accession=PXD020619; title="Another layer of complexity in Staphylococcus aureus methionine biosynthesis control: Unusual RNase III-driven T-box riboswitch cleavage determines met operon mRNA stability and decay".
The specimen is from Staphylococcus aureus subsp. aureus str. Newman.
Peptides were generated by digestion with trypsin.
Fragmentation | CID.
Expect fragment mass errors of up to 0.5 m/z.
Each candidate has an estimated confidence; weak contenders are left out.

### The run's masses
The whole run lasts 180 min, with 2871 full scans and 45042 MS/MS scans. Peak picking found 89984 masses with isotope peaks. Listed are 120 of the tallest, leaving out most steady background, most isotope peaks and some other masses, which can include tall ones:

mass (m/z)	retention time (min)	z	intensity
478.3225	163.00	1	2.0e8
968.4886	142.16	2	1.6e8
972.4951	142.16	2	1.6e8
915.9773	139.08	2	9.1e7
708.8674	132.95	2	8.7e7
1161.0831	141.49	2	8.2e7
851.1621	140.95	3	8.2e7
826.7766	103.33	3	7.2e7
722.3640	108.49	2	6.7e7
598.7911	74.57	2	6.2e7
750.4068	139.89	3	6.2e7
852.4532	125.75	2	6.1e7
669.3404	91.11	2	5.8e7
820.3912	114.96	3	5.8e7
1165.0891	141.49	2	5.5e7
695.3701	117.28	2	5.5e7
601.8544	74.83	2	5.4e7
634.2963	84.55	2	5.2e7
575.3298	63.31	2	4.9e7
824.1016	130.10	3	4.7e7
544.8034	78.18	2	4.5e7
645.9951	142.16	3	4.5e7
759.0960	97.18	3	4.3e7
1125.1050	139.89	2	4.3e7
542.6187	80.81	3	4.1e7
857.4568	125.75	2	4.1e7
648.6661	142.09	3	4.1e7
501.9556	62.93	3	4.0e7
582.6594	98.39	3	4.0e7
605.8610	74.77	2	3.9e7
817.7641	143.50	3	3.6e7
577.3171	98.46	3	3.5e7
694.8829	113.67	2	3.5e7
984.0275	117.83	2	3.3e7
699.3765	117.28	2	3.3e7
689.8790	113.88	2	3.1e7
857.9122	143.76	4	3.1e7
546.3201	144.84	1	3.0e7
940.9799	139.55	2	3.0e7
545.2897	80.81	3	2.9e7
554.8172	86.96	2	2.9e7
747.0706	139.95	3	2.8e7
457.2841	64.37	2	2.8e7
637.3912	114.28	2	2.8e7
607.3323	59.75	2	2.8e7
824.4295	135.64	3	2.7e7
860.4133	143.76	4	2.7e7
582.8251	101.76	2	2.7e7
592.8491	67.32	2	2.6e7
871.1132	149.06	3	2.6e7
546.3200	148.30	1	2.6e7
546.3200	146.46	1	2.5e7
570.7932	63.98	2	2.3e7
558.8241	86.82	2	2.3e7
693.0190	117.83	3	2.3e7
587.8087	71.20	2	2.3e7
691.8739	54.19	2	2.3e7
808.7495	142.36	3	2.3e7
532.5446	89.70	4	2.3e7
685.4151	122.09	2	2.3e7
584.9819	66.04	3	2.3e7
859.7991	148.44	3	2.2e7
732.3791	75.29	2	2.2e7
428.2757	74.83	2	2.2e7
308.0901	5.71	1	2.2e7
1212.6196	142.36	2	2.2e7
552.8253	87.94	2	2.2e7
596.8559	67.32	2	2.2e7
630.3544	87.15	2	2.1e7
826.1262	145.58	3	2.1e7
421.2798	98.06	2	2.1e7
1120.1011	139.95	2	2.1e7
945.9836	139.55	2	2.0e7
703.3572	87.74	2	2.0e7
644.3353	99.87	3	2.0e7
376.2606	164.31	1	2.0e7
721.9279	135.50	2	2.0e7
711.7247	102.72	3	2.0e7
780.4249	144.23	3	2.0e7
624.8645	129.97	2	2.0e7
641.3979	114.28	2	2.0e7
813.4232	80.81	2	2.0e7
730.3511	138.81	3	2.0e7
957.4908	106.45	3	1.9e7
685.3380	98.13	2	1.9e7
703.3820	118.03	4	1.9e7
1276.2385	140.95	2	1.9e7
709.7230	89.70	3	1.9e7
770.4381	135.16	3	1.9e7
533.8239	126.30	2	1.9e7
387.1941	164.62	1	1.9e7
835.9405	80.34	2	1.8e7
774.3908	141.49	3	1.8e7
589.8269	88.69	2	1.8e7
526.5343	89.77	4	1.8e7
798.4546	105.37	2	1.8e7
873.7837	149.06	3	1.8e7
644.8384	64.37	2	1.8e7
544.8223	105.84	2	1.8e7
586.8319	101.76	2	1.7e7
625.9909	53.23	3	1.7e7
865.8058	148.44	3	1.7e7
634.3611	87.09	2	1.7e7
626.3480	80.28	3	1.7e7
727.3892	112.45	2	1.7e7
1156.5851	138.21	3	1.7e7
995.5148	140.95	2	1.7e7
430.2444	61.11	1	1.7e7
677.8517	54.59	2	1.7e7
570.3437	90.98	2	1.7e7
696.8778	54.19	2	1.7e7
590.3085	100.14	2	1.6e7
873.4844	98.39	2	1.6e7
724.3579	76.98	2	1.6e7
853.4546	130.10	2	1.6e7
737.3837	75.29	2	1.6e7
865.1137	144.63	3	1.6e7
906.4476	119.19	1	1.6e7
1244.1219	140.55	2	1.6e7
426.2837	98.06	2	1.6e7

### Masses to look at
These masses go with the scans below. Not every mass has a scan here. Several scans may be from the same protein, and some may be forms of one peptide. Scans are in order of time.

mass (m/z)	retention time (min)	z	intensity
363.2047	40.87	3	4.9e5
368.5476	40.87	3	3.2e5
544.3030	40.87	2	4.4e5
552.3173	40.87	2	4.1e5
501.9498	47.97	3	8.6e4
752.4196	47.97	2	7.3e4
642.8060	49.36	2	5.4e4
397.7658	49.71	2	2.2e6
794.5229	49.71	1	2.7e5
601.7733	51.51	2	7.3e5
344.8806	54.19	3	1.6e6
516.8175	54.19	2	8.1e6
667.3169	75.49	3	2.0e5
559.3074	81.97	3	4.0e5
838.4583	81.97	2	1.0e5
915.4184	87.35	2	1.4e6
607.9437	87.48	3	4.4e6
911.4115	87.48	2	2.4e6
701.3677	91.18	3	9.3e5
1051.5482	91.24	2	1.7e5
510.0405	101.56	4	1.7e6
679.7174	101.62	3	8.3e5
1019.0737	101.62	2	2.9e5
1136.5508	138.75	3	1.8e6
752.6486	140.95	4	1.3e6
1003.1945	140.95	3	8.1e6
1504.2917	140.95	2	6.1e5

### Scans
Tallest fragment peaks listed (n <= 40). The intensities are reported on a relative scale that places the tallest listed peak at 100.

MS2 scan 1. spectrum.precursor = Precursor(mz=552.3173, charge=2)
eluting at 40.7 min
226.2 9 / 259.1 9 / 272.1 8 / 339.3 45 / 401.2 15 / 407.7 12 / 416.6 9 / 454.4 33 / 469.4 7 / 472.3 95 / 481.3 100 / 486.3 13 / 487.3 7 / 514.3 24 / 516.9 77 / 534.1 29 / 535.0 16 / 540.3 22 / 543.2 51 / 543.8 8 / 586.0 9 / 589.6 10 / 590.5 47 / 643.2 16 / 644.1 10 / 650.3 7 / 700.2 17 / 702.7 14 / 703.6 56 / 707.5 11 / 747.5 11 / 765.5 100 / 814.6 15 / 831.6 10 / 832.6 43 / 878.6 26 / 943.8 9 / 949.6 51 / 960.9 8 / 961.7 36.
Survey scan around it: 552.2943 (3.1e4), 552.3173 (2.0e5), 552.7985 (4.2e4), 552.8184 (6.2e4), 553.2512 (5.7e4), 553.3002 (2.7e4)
Peaks accounted for: 226.2: y2, 339.3: y3, 454.4: y4, 590.5: y5, 703.6: y6, 832.6: y7, 961.7: y8, 481.3: y8^2, 516.9: y9^2, 272.1: b3, 401.2: b4, 514.3: b5, 650.3: b6, 765.5: b7, 878.6: b8, 949.6: b9, 814.6: y7-18, 747.5: b7-18, 486.3: a5, 543.2: parent-18^2
Suggested sequence: AAEELK(+8.01)DIAK(+8.01)
Reliability: 99%
Protein: Probable manganese-dependent inorganic pyrophosphatase (ppaC, P65752)

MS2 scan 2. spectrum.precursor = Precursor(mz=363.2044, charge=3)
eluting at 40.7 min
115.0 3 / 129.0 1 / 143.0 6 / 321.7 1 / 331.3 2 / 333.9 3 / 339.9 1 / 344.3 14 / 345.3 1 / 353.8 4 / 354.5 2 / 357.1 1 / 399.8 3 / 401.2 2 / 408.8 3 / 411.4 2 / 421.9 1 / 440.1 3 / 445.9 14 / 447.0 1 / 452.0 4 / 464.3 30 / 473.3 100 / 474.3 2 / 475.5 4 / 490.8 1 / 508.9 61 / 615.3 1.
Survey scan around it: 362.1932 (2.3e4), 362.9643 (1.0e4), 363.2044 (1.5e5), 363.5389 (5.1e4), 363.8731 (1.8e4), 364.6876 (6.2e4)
Against scan 1, the neutral mass is about 16.03 Da lighter. The peaks in common include scan 1's b4. Shifted by that mass, divided by the ion's charge: scan 1's y8^2 to 473.3, y9^2 to 508.9.
Peaks accounted for: 445.9: y4, 344.3: y6^2, 408.8: y7^2, 473.3: y8^2, 508.9: y9^2, 143.0: b2, 401.2: b4, 399.8: y7-18^2, 464.3: y8-18^2, 115.0: a2, 447.0: y4 M+1
Suggested sequence: AAEELKDIAK
Reliability: 99%
Protein: Probable manganese-dependent inorganic pyrophosphatase (ppaC, P65752)

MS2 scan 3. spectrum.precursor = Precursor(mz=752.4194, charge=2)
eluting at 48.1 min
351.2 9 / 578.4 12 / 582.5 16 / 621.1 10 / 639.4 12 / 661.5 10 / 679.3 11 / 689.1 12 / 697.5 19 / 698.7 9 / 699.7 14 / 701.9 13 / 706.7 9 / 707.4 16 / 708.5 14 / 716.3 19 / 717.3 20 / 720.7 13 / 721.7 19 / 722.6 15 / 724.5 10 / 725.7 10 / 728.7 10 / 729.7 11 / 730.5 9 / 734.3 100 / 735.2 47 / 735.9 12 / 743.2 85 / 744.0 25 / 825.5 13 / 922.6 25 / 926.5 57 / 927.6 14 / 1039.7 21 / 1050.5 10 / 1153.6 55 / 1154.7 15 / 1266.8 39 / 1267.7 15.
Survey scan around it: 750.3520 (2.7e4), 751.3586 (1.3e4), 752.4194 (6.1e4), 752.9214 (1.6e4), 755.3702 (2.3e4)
Peaks accounted for: 582.5: y5, 697.5: y6, 825.5: y7, 926.5: y8, 1039.7: y9, 1153.6: y10, 1266.8: y11, 351.2: b3, 578.4: b5, 922.6: b8, 661.5: b6-18, 743.2: parent-18^2, 927.6: y8 M+1, 1154.7: y10 M+1, 1267.7: y11 M+1
Suggested sequence: TK(+8.01)LNLTQDQLGEK(+8.01)
Reliability: 99%
Protein: Phage cI-like repressor (NWMN_0994, A0A0H3K845)

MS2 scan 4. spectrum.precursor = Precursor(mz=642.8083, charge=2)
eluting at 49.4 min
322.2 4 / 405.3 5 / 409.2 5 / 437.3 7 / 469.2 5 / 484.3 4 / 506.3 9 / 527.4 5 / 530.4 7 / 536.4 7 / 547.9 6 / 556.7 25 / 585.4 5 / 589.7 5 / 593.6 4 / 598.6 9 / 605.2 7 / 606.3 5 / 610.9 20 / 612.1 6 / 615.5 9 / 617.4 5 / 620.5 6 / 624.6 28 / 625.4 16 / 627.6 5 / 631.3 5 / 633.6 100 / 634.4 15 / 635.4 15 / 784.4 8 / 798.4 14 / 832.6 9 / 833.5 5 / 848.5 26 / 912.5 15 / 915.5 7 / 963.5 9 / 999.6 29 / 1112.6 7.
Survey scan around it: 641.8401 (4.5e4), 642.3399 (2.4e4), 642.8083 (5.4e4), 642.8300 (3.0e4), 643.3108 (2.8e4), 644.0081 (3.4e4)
Peaks accounted for: 405.3: y3, 506.3: y4, 635.4: y5, 798.4: y6, 912.5: y7, 999.6: y8, 1112.6: y9, 556.7: y9^2, 617.4: y5-18, 598.6: y10-18^2, 469.2: b5-18, 633.6: parent-18^2
Suggested sequence: ATISNYETGYR(+10.01)
Reliability: 99%
Protein: Phage cI-like repressor (NWMN_0994, A0A0H3K845)

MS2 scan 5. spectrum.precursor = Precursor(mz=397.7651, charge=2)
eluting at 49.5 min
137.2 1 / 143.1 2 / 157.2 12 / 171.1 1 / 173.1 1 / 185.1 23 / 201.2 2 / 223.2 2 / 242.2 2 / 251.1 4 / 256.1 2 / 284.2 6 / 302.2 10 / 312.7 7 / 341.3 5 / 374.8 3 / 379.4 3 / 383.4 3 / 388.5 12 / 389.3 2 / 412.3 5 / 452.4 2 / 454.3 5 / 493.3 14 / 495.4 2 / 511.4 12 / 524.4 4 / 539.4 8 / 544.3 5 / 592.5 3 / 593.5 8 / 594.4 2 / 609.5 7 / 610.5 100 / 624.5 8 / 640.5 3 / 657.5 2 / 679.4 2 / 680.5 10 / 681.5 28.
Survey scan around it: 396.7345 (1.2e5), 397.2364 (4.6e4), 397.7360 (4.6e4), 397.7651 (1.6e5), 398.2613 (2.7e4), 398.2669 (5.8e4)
Peaks accounted for: 539.4: y5, 610.5: y6, 681.5: y7, 341.3: y7^2, 185.1: b2, 256.1: b3, 640.5: b7, 592.5: y6-18, 593.5: y6-17, 157.2: a2, 388.5: parent-18^2, 594.4: y6-17 M+1
Suggested sequence: IAASLALK(+8.01)
Reliability: 99%
Protein: Elongation factor G (fusA, P68790)

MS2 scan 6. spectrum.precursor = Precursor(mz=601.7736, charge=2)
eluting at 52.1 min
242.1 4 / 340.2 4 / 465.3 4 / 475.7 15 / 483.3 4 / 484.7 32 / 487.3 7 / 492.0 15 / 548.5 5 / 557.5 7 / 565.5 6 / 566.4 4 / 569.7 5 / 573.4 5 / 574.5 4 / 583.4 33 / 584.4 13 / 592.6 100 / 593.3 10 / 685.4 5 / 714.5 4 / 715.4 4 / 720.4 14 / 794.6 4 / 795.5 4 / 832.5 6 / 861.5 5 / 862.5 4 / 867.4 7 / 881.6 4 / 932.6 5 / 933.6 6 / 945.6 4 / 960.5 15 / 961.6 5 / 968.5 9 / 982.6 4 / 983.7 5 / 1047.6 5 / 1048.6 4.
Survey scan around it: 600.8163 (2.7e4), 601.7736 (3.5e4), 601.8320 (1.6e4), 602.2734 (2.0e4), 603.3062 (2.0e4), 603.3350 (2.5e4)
Peaks accounted for: 548.5: y4, 720.4: y6, 867.4: y7, 968.5: y8, 484.7: y8^2, 483.3: b4, 475.7: y8-18^2, 465.3: b4-18, 592.6: parent-18^2
Suggested sequence: SFTM(+15.99)GDYVTR(+10.01)
Reliability: 60%
Competing matches: other, 40%
Protein: Probable manganese-dependent inorganic pyrophosphatase (ppaC, P65752), if the peptide is right

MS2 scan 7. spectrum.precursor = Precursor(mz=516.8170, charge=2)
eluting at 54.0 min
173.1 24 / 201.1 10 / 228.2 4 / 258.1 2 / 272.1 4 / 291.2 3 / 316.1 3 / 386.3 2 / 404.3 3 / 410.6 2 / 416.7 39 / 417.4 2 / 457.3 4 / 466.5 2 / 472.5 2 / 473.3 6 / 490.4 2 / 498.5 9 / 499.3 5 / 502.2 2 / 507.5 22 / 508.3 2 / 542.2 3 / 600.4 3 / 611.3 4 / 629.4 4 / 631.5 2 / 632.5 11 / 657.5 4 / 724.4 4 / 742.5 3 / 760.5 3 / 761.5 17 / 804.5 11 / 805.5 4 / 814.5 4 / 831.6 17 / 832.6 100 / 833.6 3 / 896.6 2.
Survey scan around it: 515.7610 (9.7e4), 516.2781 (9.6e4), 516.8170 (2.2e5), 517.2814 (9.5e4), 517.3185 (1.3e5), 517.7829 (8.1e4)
Peaks accounted for: 291.2: y2, 404.3: y3, 632.5: y5, 761.5: y6, 832.6: y7, 416.7: y7^2, 473.3: y8^2, 201.1: b2, 272.1: b3, 629.4: b6, 742.5: b7, 386.3: y3-18, 814.5: y7-18, 611.3: b6-18, 724.4: b7-18, 173.1: a2, 507.5: parent-18^2, 833.6: y7 M+1
Suggested sequence: SIAEDIIK(+8.01)K(+8.01)
Reliability: 99%
Protein: Elongation factor G (fusA, P68790)

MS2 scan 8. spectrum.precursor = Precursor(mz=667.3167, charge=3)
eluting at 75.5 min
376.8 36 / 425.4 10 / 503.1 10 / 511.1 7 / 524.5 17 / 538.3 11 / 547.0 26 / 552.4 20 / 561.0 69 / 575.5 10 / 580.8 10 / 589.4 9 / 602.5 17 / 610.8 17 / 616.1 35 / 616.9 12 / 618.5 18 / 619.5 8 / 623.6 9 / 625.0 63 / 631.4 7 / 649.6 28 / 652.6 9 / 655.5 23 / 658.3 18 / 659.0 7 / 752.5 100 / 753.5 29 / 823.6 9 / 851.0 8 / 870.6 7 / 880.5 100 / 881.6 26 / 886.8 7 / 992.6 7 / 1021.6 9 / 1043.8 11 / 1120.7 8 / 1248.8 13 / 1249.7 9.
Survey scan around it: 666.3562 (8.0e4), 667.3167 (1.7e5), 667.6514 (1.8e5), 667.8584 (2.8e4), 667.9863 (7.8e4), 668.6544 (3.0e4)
Peaks accounted for: 425.4: y3, 524.5: y4, 655.5: y5, 752.5: y6, 376.8: y6^2, 823.6: y7, 880.5: y8, 618.5: b5, 1021.6: b8, 1120.7: b9, 561.0: b9^2, 589.4: b10^2, 1248.8: b11, 625.0: b11^2, 616.1: b11-18^2, 619.5: b5 M+1, 753.5: y6 M+1, 881.6: y8 M+1, 1249.7: b11 M+1
Suggested sequence: KEFNVEC(+57.02)NVGAPMVSYR
Reliability: 99%
Protein: Elongation factor G (fusA, P68790)

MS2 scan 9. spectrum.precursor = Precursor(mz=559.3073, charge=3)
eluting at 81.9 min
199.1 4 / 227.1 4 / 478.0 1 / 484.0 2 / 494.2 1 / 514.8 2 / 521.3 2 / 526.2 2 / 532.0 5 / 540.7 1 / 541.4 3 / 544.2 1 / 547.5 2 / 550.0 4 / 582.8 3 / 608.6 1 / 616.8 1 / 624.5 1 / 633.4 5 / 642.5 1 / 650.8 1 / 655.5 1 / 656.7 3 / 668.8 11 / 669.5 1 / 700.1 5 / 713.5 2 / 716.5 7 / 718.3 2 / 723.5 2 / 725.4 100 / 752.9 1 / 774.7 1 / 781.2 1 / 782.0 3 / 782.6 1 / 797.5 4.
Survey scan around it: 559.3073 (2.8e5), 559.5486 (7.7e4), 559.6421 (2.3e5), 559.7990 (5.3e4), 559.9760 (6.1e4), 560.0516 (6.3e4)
Peaks accounted for: 668.8: y11^2, 725.4: y12^2, 782.0: y13^2, 227.1: b2, 716.5: y12-18^2, 199.1: a2
Suggested sequence: IIIATPQQWMTHTK(+8.01)
Reliability: 90%
Protein: Ribitol-5-phosphate cytidylyltransferase 1 (tarI1, Q99WW8)

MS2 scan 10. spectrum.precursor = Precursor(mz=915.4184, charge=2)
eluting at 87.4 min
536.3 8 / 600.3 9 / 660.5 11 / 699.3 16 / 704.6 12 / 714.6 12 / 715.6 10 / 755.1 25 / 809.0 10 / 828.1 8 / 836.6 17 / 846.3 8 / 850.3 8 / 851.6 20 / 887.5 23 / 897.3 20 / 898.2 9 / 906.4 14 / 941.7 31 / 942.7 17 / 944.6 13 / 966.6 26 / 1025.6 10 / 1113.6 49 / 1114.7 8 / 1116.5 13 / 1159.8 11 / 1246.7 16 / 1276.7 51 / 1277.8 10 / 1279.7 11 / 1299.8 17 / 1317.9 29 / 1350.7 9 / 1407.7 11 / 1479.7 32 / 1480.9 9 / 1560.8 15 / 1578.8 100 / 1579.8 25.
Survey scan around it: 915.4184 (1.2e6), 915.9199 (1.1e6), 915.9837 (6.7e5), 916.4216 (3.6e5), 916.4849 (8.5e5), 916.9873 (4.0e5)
Peaks accounted for: 714.6: y6, 851.6: y7, 966.6: y8, 1113.6: y9, 1276.7: y10, 1407.7: y11, 704.6: y11^2, 755.1: y12^2, 1116.5: b9, 1279.7: b10, 1350.7: b11, 1479.7: b12, 1578.8: b13, 536.3: b5-18, 699.3: b6-18, 846.3: b7-18, 1560.8: b13-18, 836.6: y13^2 or a7, 906.4: parent-18^2, 1114.7: y9 M+1, 1277.8: y10 M+1, 1480.9: b12 M+1, 1579.8: b13 M+1
Suggested sequence: GTYTMYFDHYAEVPK(+8.01)
Reliability: 99%
Protein: Elongation factor G (fusA, P68790)

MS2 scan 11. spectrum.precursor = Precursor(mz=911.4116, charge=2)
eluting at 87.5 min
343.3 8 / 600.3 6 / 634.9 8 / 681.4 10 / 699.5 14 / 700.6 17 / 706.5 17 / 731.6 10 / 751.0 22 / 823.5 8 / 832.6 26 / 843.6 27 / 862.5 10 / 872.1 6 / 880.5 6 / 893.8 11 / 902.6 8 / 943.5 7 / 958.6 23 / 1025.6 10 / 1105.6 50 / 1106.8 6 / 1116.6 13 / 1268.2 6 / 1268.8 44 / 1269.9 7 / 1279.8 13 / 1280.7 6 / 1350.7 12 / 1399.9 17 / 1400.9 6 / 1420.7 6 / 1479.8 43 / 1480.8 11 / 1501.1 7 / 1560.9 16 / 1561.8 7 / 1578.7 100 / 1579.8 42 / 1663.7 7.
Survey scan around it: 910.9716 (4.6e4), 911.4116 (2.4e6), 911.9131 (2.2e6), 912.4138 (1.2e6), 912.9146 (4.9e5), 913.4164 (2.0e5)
Against scan 10, this peptide measures about 8.01 Da lighter. The peaks in common include scan 10's b9, b10, b11, b12 and b13. Shifted by that mass: that scan's y6 to 706.5, y7 to 843.6, y8 to 958.6, y9 to 1105.6, y10 to 1268.8.
Peaks accounted for: 343.3: y3, 706.5: y6, 843.6: y7, 958.6: y8, 1105.6: y9, 1268.8: y10, 634.9: y10^2, 1399.9: y11, 700.6: y11^2, 751.0: y12^2, 832.6: y13^2, 1116.6: b9, 1279.8: b10, 1350.7: b11, 1479.8: b12, 1578.7: b13, 823.5: y13-18^2, 699.5: b6-18, 731.6: b12-18^2, 1560.9: b13-18, 902.6: parent-18^2, 1106.8: y9 M+1, 1269.9: y10 M+1, 1280.7: b10 M+1, 1400.9: y11 M+1, 1480.8: b12 M+1, 1579.8: b13 M+1
Suggested sequence: GTYTMYFDHYAEVPK
Reliability: 99%
Protein: Elongation factor G (fusA, P68790)

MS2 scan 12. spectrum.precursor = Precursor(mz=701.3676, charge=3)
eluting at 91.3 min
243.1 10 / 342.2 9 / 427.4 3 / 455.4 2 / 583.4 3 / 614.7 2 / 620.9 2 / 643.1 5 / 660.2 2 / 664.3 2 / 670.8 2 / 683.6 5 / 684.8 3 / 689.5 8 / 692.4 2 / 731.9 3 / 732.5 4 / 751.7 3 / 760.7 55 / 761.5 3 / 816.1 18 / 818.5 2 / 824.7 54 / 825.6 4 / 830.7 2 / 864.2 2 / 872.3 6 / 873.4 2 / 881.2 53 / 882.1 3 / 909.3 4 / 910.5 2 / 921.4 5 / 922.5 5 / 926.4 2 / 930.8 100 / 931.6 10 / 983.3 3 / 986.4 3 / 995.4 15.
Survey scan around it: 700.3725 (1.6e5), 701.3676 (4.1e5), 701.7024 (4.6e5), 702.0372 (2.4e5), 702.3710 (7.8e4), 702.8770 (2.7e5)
Peaks accounted for: 818.5: y7, 731.9: y13^2, 760.7: y14^2, 824.7: y15^2, 881.2: y16^2, 930.8: y17^2, 620.9: y17^3, 995.4: y18^2, 243.1: b2, 342.2: b3, 583.4: b5, 643.1: b12^2
Suggested sequence: IEVIQGGSDRNDTIMNIVK
Reliability: 99%
Protein: Ribitol-5-phosphate cytidylyltransferase 1 (tarI1, Q99WW8)

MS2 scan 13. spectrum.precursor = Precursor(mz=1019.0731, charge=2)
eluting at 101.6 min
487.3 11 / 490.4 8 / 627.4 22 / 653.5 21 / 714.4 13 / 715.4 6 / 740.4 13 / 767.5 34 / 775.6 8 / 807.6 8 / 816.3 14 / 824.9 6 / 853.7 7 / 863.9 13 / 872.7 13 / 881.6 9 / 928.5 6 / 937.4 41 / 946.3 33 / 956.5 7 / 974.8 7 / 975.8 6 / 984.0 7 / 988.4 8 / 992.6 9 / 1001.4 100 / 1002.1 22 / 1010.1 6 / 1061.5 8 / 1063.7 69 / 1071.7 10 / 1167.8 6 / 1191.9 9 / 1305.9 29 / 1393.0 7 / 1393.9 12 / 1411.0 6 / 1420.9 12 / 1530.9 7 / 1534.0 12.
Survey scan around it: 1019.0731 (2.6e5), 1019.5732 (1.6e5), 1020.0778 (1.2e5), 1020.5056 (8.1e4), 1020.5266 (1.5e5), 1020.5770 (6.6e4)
Peaks accounted for: 490.4: y4, 627.4: y5, 740.4: y6, 853.7: y7, 1063.7: y9, 1191.9: y10, 1305.9: y11, 653.5: y11^2, 1420.9: y12, 1534.0: y13, 767.5: y13^2, 974.8: b8, 1071.7: b9, 1411.0: b12, 487.3: b4-17, 714.4: b6-18, 956.5: b8-18, 1167.8: b10-17, 1393.0: b12-18, 1393.9: b12-17, 1530.9: b13-17, 816.3: y14-18^2 or b14-18^2, 872.7: y15-18^2 or b15-18^2, 881.6: y15^2 or b15^2, 946.3: b16^2 or y16-18^2, 1010.1: parent-18^2
Suggested sequence: QFLDLDNKPILIHTLEK
Reliability: 85%
Competing matches: QFLDIDNKPILIHTIEK, 15%
The I/L forms fit the peaks equally well.
Protein: Ribitol-5-phosphate cytidylyltransferase 1 (tarI1, Q99WW8) (or a close relative)

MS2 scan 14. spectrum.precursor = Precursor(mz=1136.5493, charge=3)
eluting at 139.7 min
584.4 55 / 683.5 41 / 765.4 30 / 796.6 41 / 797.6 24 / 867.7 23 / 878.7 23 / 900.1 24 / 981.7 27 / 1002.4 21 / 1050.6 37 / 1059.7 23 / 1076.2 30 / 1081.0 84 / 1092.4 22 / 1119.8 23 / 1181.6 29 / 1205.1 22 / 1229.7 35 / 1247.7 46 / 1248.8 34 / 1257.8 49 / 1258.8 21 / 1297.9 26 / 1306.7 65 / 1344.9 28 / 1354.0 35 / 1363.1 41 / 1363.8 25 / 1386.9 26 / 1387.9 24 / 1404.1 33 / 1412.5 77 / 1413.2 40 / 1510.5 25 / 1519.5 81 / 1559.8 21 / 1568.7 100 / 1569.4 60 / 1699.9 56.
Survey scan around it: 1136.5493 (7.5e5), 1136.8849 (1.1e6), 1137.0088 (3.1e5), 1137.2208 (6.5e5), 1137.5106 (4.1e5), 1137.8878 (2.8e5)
Peaks accounted for: 584.4: y6, 683.5: y7, 796.6: y8, 867.7: y9, 981.7: y10, 1257.8: y12, 1386.9: y13, 1081.0: y21^2, 1247.7: b11, 1076.2: b20^2, 1306.7: b24^2, 1363.1: b25^2, 1412.5: b26^2, 1519.5: b29^2, 1568.7: b30^2, 1002.4: b19-18^2, 1297.9: b24-18^2, 1510.5: b29-18^2, 1559.8: b30-18^2, 1205.1: y23^2 or b22-18^2, 797.6: y8 M+1, 1248.8: b11 M+1, 1258.8: y12 M+1, 1387.9: y13 M+1
Suggested sequence: GQYGDVHIEFTPN(+0.98)ETGAGFEFENAIVGGVVPR
Reliability: 75%
Competing matches: other, 25%
Protein: Elongation factor G (fusA, P68790), if the peptide is right

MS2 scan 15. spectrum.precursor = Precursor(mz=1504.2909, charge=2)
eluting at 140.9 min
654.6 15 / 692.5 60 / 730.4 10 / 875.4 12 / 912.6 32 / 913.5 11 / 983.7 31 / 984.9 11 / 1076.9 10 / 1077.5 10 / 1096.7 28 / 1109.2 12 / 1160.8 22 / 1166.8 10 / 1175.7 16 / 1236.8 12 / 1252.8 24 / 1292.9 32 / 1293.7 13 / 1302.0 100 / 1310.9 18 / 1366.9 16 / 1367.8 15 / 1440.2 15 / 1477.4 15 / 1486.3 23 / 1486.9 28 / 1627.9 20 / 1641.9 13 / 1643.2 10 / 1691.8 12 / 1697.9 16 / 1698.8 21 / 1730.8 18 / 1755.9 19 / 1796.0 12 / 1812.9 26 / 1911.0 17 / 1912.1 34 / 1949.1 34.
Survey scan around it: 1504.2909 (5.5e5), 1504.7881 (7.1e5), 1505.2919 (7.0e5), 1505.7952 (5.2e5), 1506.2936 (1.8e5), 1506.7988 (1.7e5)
Peaks accounted for: 692.5: y6, 912.6: y8, 983.7: y9, 1096.7: y10, 1252.8: y12, 1366.9: y13, 1697.9: y16, 1949.1: y18, 1302.0: y25^2, 1310.9: b12, 1641.9: b15, 1755.9: b16, 1912.1: b18, 1292.9: y25-18^2 or b12-18, 1796.0: y17-17 or b17-17, 1812.9: b17 or y17, 913.5: y8 M+1, 984.9: y9 M+1, 1367.8: y13 M+1
Suggested sequence: EYIPSVEAGLK(+8.01)DAMENGVLAGYPLIDVK(+8.01)
Reliability: 90%
Protein: Elongation factor G (fusA, P68790)

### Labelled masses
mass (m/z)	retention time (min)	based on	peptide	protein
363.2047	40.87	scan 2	AAEELKDIAK	ppaC
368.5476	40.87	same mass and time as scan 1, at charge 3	AAEELK(+8.01)DIAK(+8.01)	ppaC
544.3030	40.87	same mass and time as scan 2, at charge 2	AAEELKDIAK	ppaC
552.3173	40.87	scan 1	AAEELK(+8.01)DIAK(+8.01)	ppaC
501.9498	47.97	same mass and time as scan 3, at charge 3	TK(+8.01)LNLTQDQLGEK(+8.01)	Phage cI-like repressor (A0A0H3K845)
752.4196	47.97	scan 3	TK(+8.01)LNLTQDQLGEK(+8.01)	Phage cI-like repressor (A0A0H3K845)
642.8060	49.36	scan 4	ATISNYETGYR(+10.01)	Phage cI-like repressor (A0A0H3K845)
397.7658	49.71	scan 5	IAASLALK(+8.01)	fusA
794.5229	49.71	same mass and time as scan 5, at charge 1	IAASLALK(+8.01)	fusA
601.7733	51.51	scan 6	SFTM(+15.99)GDYVTR(+10.01) (uncertain)	ppaC, if the peptide is right
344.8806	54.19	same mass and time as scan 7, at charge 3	SIAEDIIK(+8.01)K(+8.01)	fusA
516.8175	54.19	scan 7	SIAEDIIK(+8.01)K(+8.01)	fusA
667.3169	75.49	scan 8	KEFNVEC(+57.02)NVGAPMVSYR	fusA
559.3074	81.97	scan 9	IIIATPQQWMTHTK(+8.01)	tarI1
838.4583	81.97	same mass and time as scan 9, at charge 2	IIIATPQQWMTHTK(+8.01)	tarI1
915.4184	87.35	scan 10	GTYTMYFDHYAEVPK(+8.01)	fusA
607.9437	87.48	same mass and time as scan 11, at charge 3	GTYTMYFDHYAEVPK	fusA
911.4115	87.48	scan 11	GTYTMYFDHYAEVPK	fusA
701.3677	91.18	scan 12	IEVIQGGSDRNDTIMNIVK	tarI1
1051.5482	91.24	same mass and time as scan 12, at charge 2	IEVIQGGSDRNDTIMNIVK	tarI1
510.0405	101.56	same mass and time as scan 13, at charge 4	QFLDLDNKPILIHTLEK	tarI1 (or a close relative)
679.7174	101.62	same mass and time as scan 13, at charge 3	QFLDLDNKPILIHTLEK	tarI1 (or a close relative)
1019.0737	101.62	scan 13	QFLDLDNKPILIHTLEK	tarI1 (or a close relative)
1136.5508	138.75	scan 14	GQYGDVHIEFTPN(+0.98)ETGAGFEFENAIVGGVVPR (uncertain)	fusA, if the peptide is right
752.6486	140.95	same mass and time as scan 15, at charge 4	EYIPSVEAGLK(+8.01)DAMENGVLAGYPLIDVK(+8.01)	fusA
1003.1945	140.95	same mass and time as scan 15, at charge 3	EYIPSVEAGLK(+8.01)DAMENGVLAGYPLIDVK(+8.01)	fusA
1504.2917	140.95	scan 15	EYIPSVEAGLK(+8.01)DAMENGVLAGYPLIDVK(+8.01)	fusA

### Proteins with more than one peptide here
- Scans 3 and 4: 2 peptides of Phage cI-like repressor (NWMN_0994, A0A0H3K845). These scans cover residues 19-31 and 37-47 of its 239 residues.
- Scans 5, 7, 8, 10, 11 and 15: 5 peptides of Elongation factor G (fusA, P68790). These scans cover residues 467-483, 536-563, 583-590 and 666-689 of its 693 residues. Scan 14 may belong here too.
- Scans 9, 12 and 13: 3 peptides of Ribitol-5-phosphate cytidylyltransferase 1 (tarI1, Q99WW8). These scans cover residues 23-39, 49-62 and 75-93 of its 238 residues. 1 of the peptides could also come from a close relative.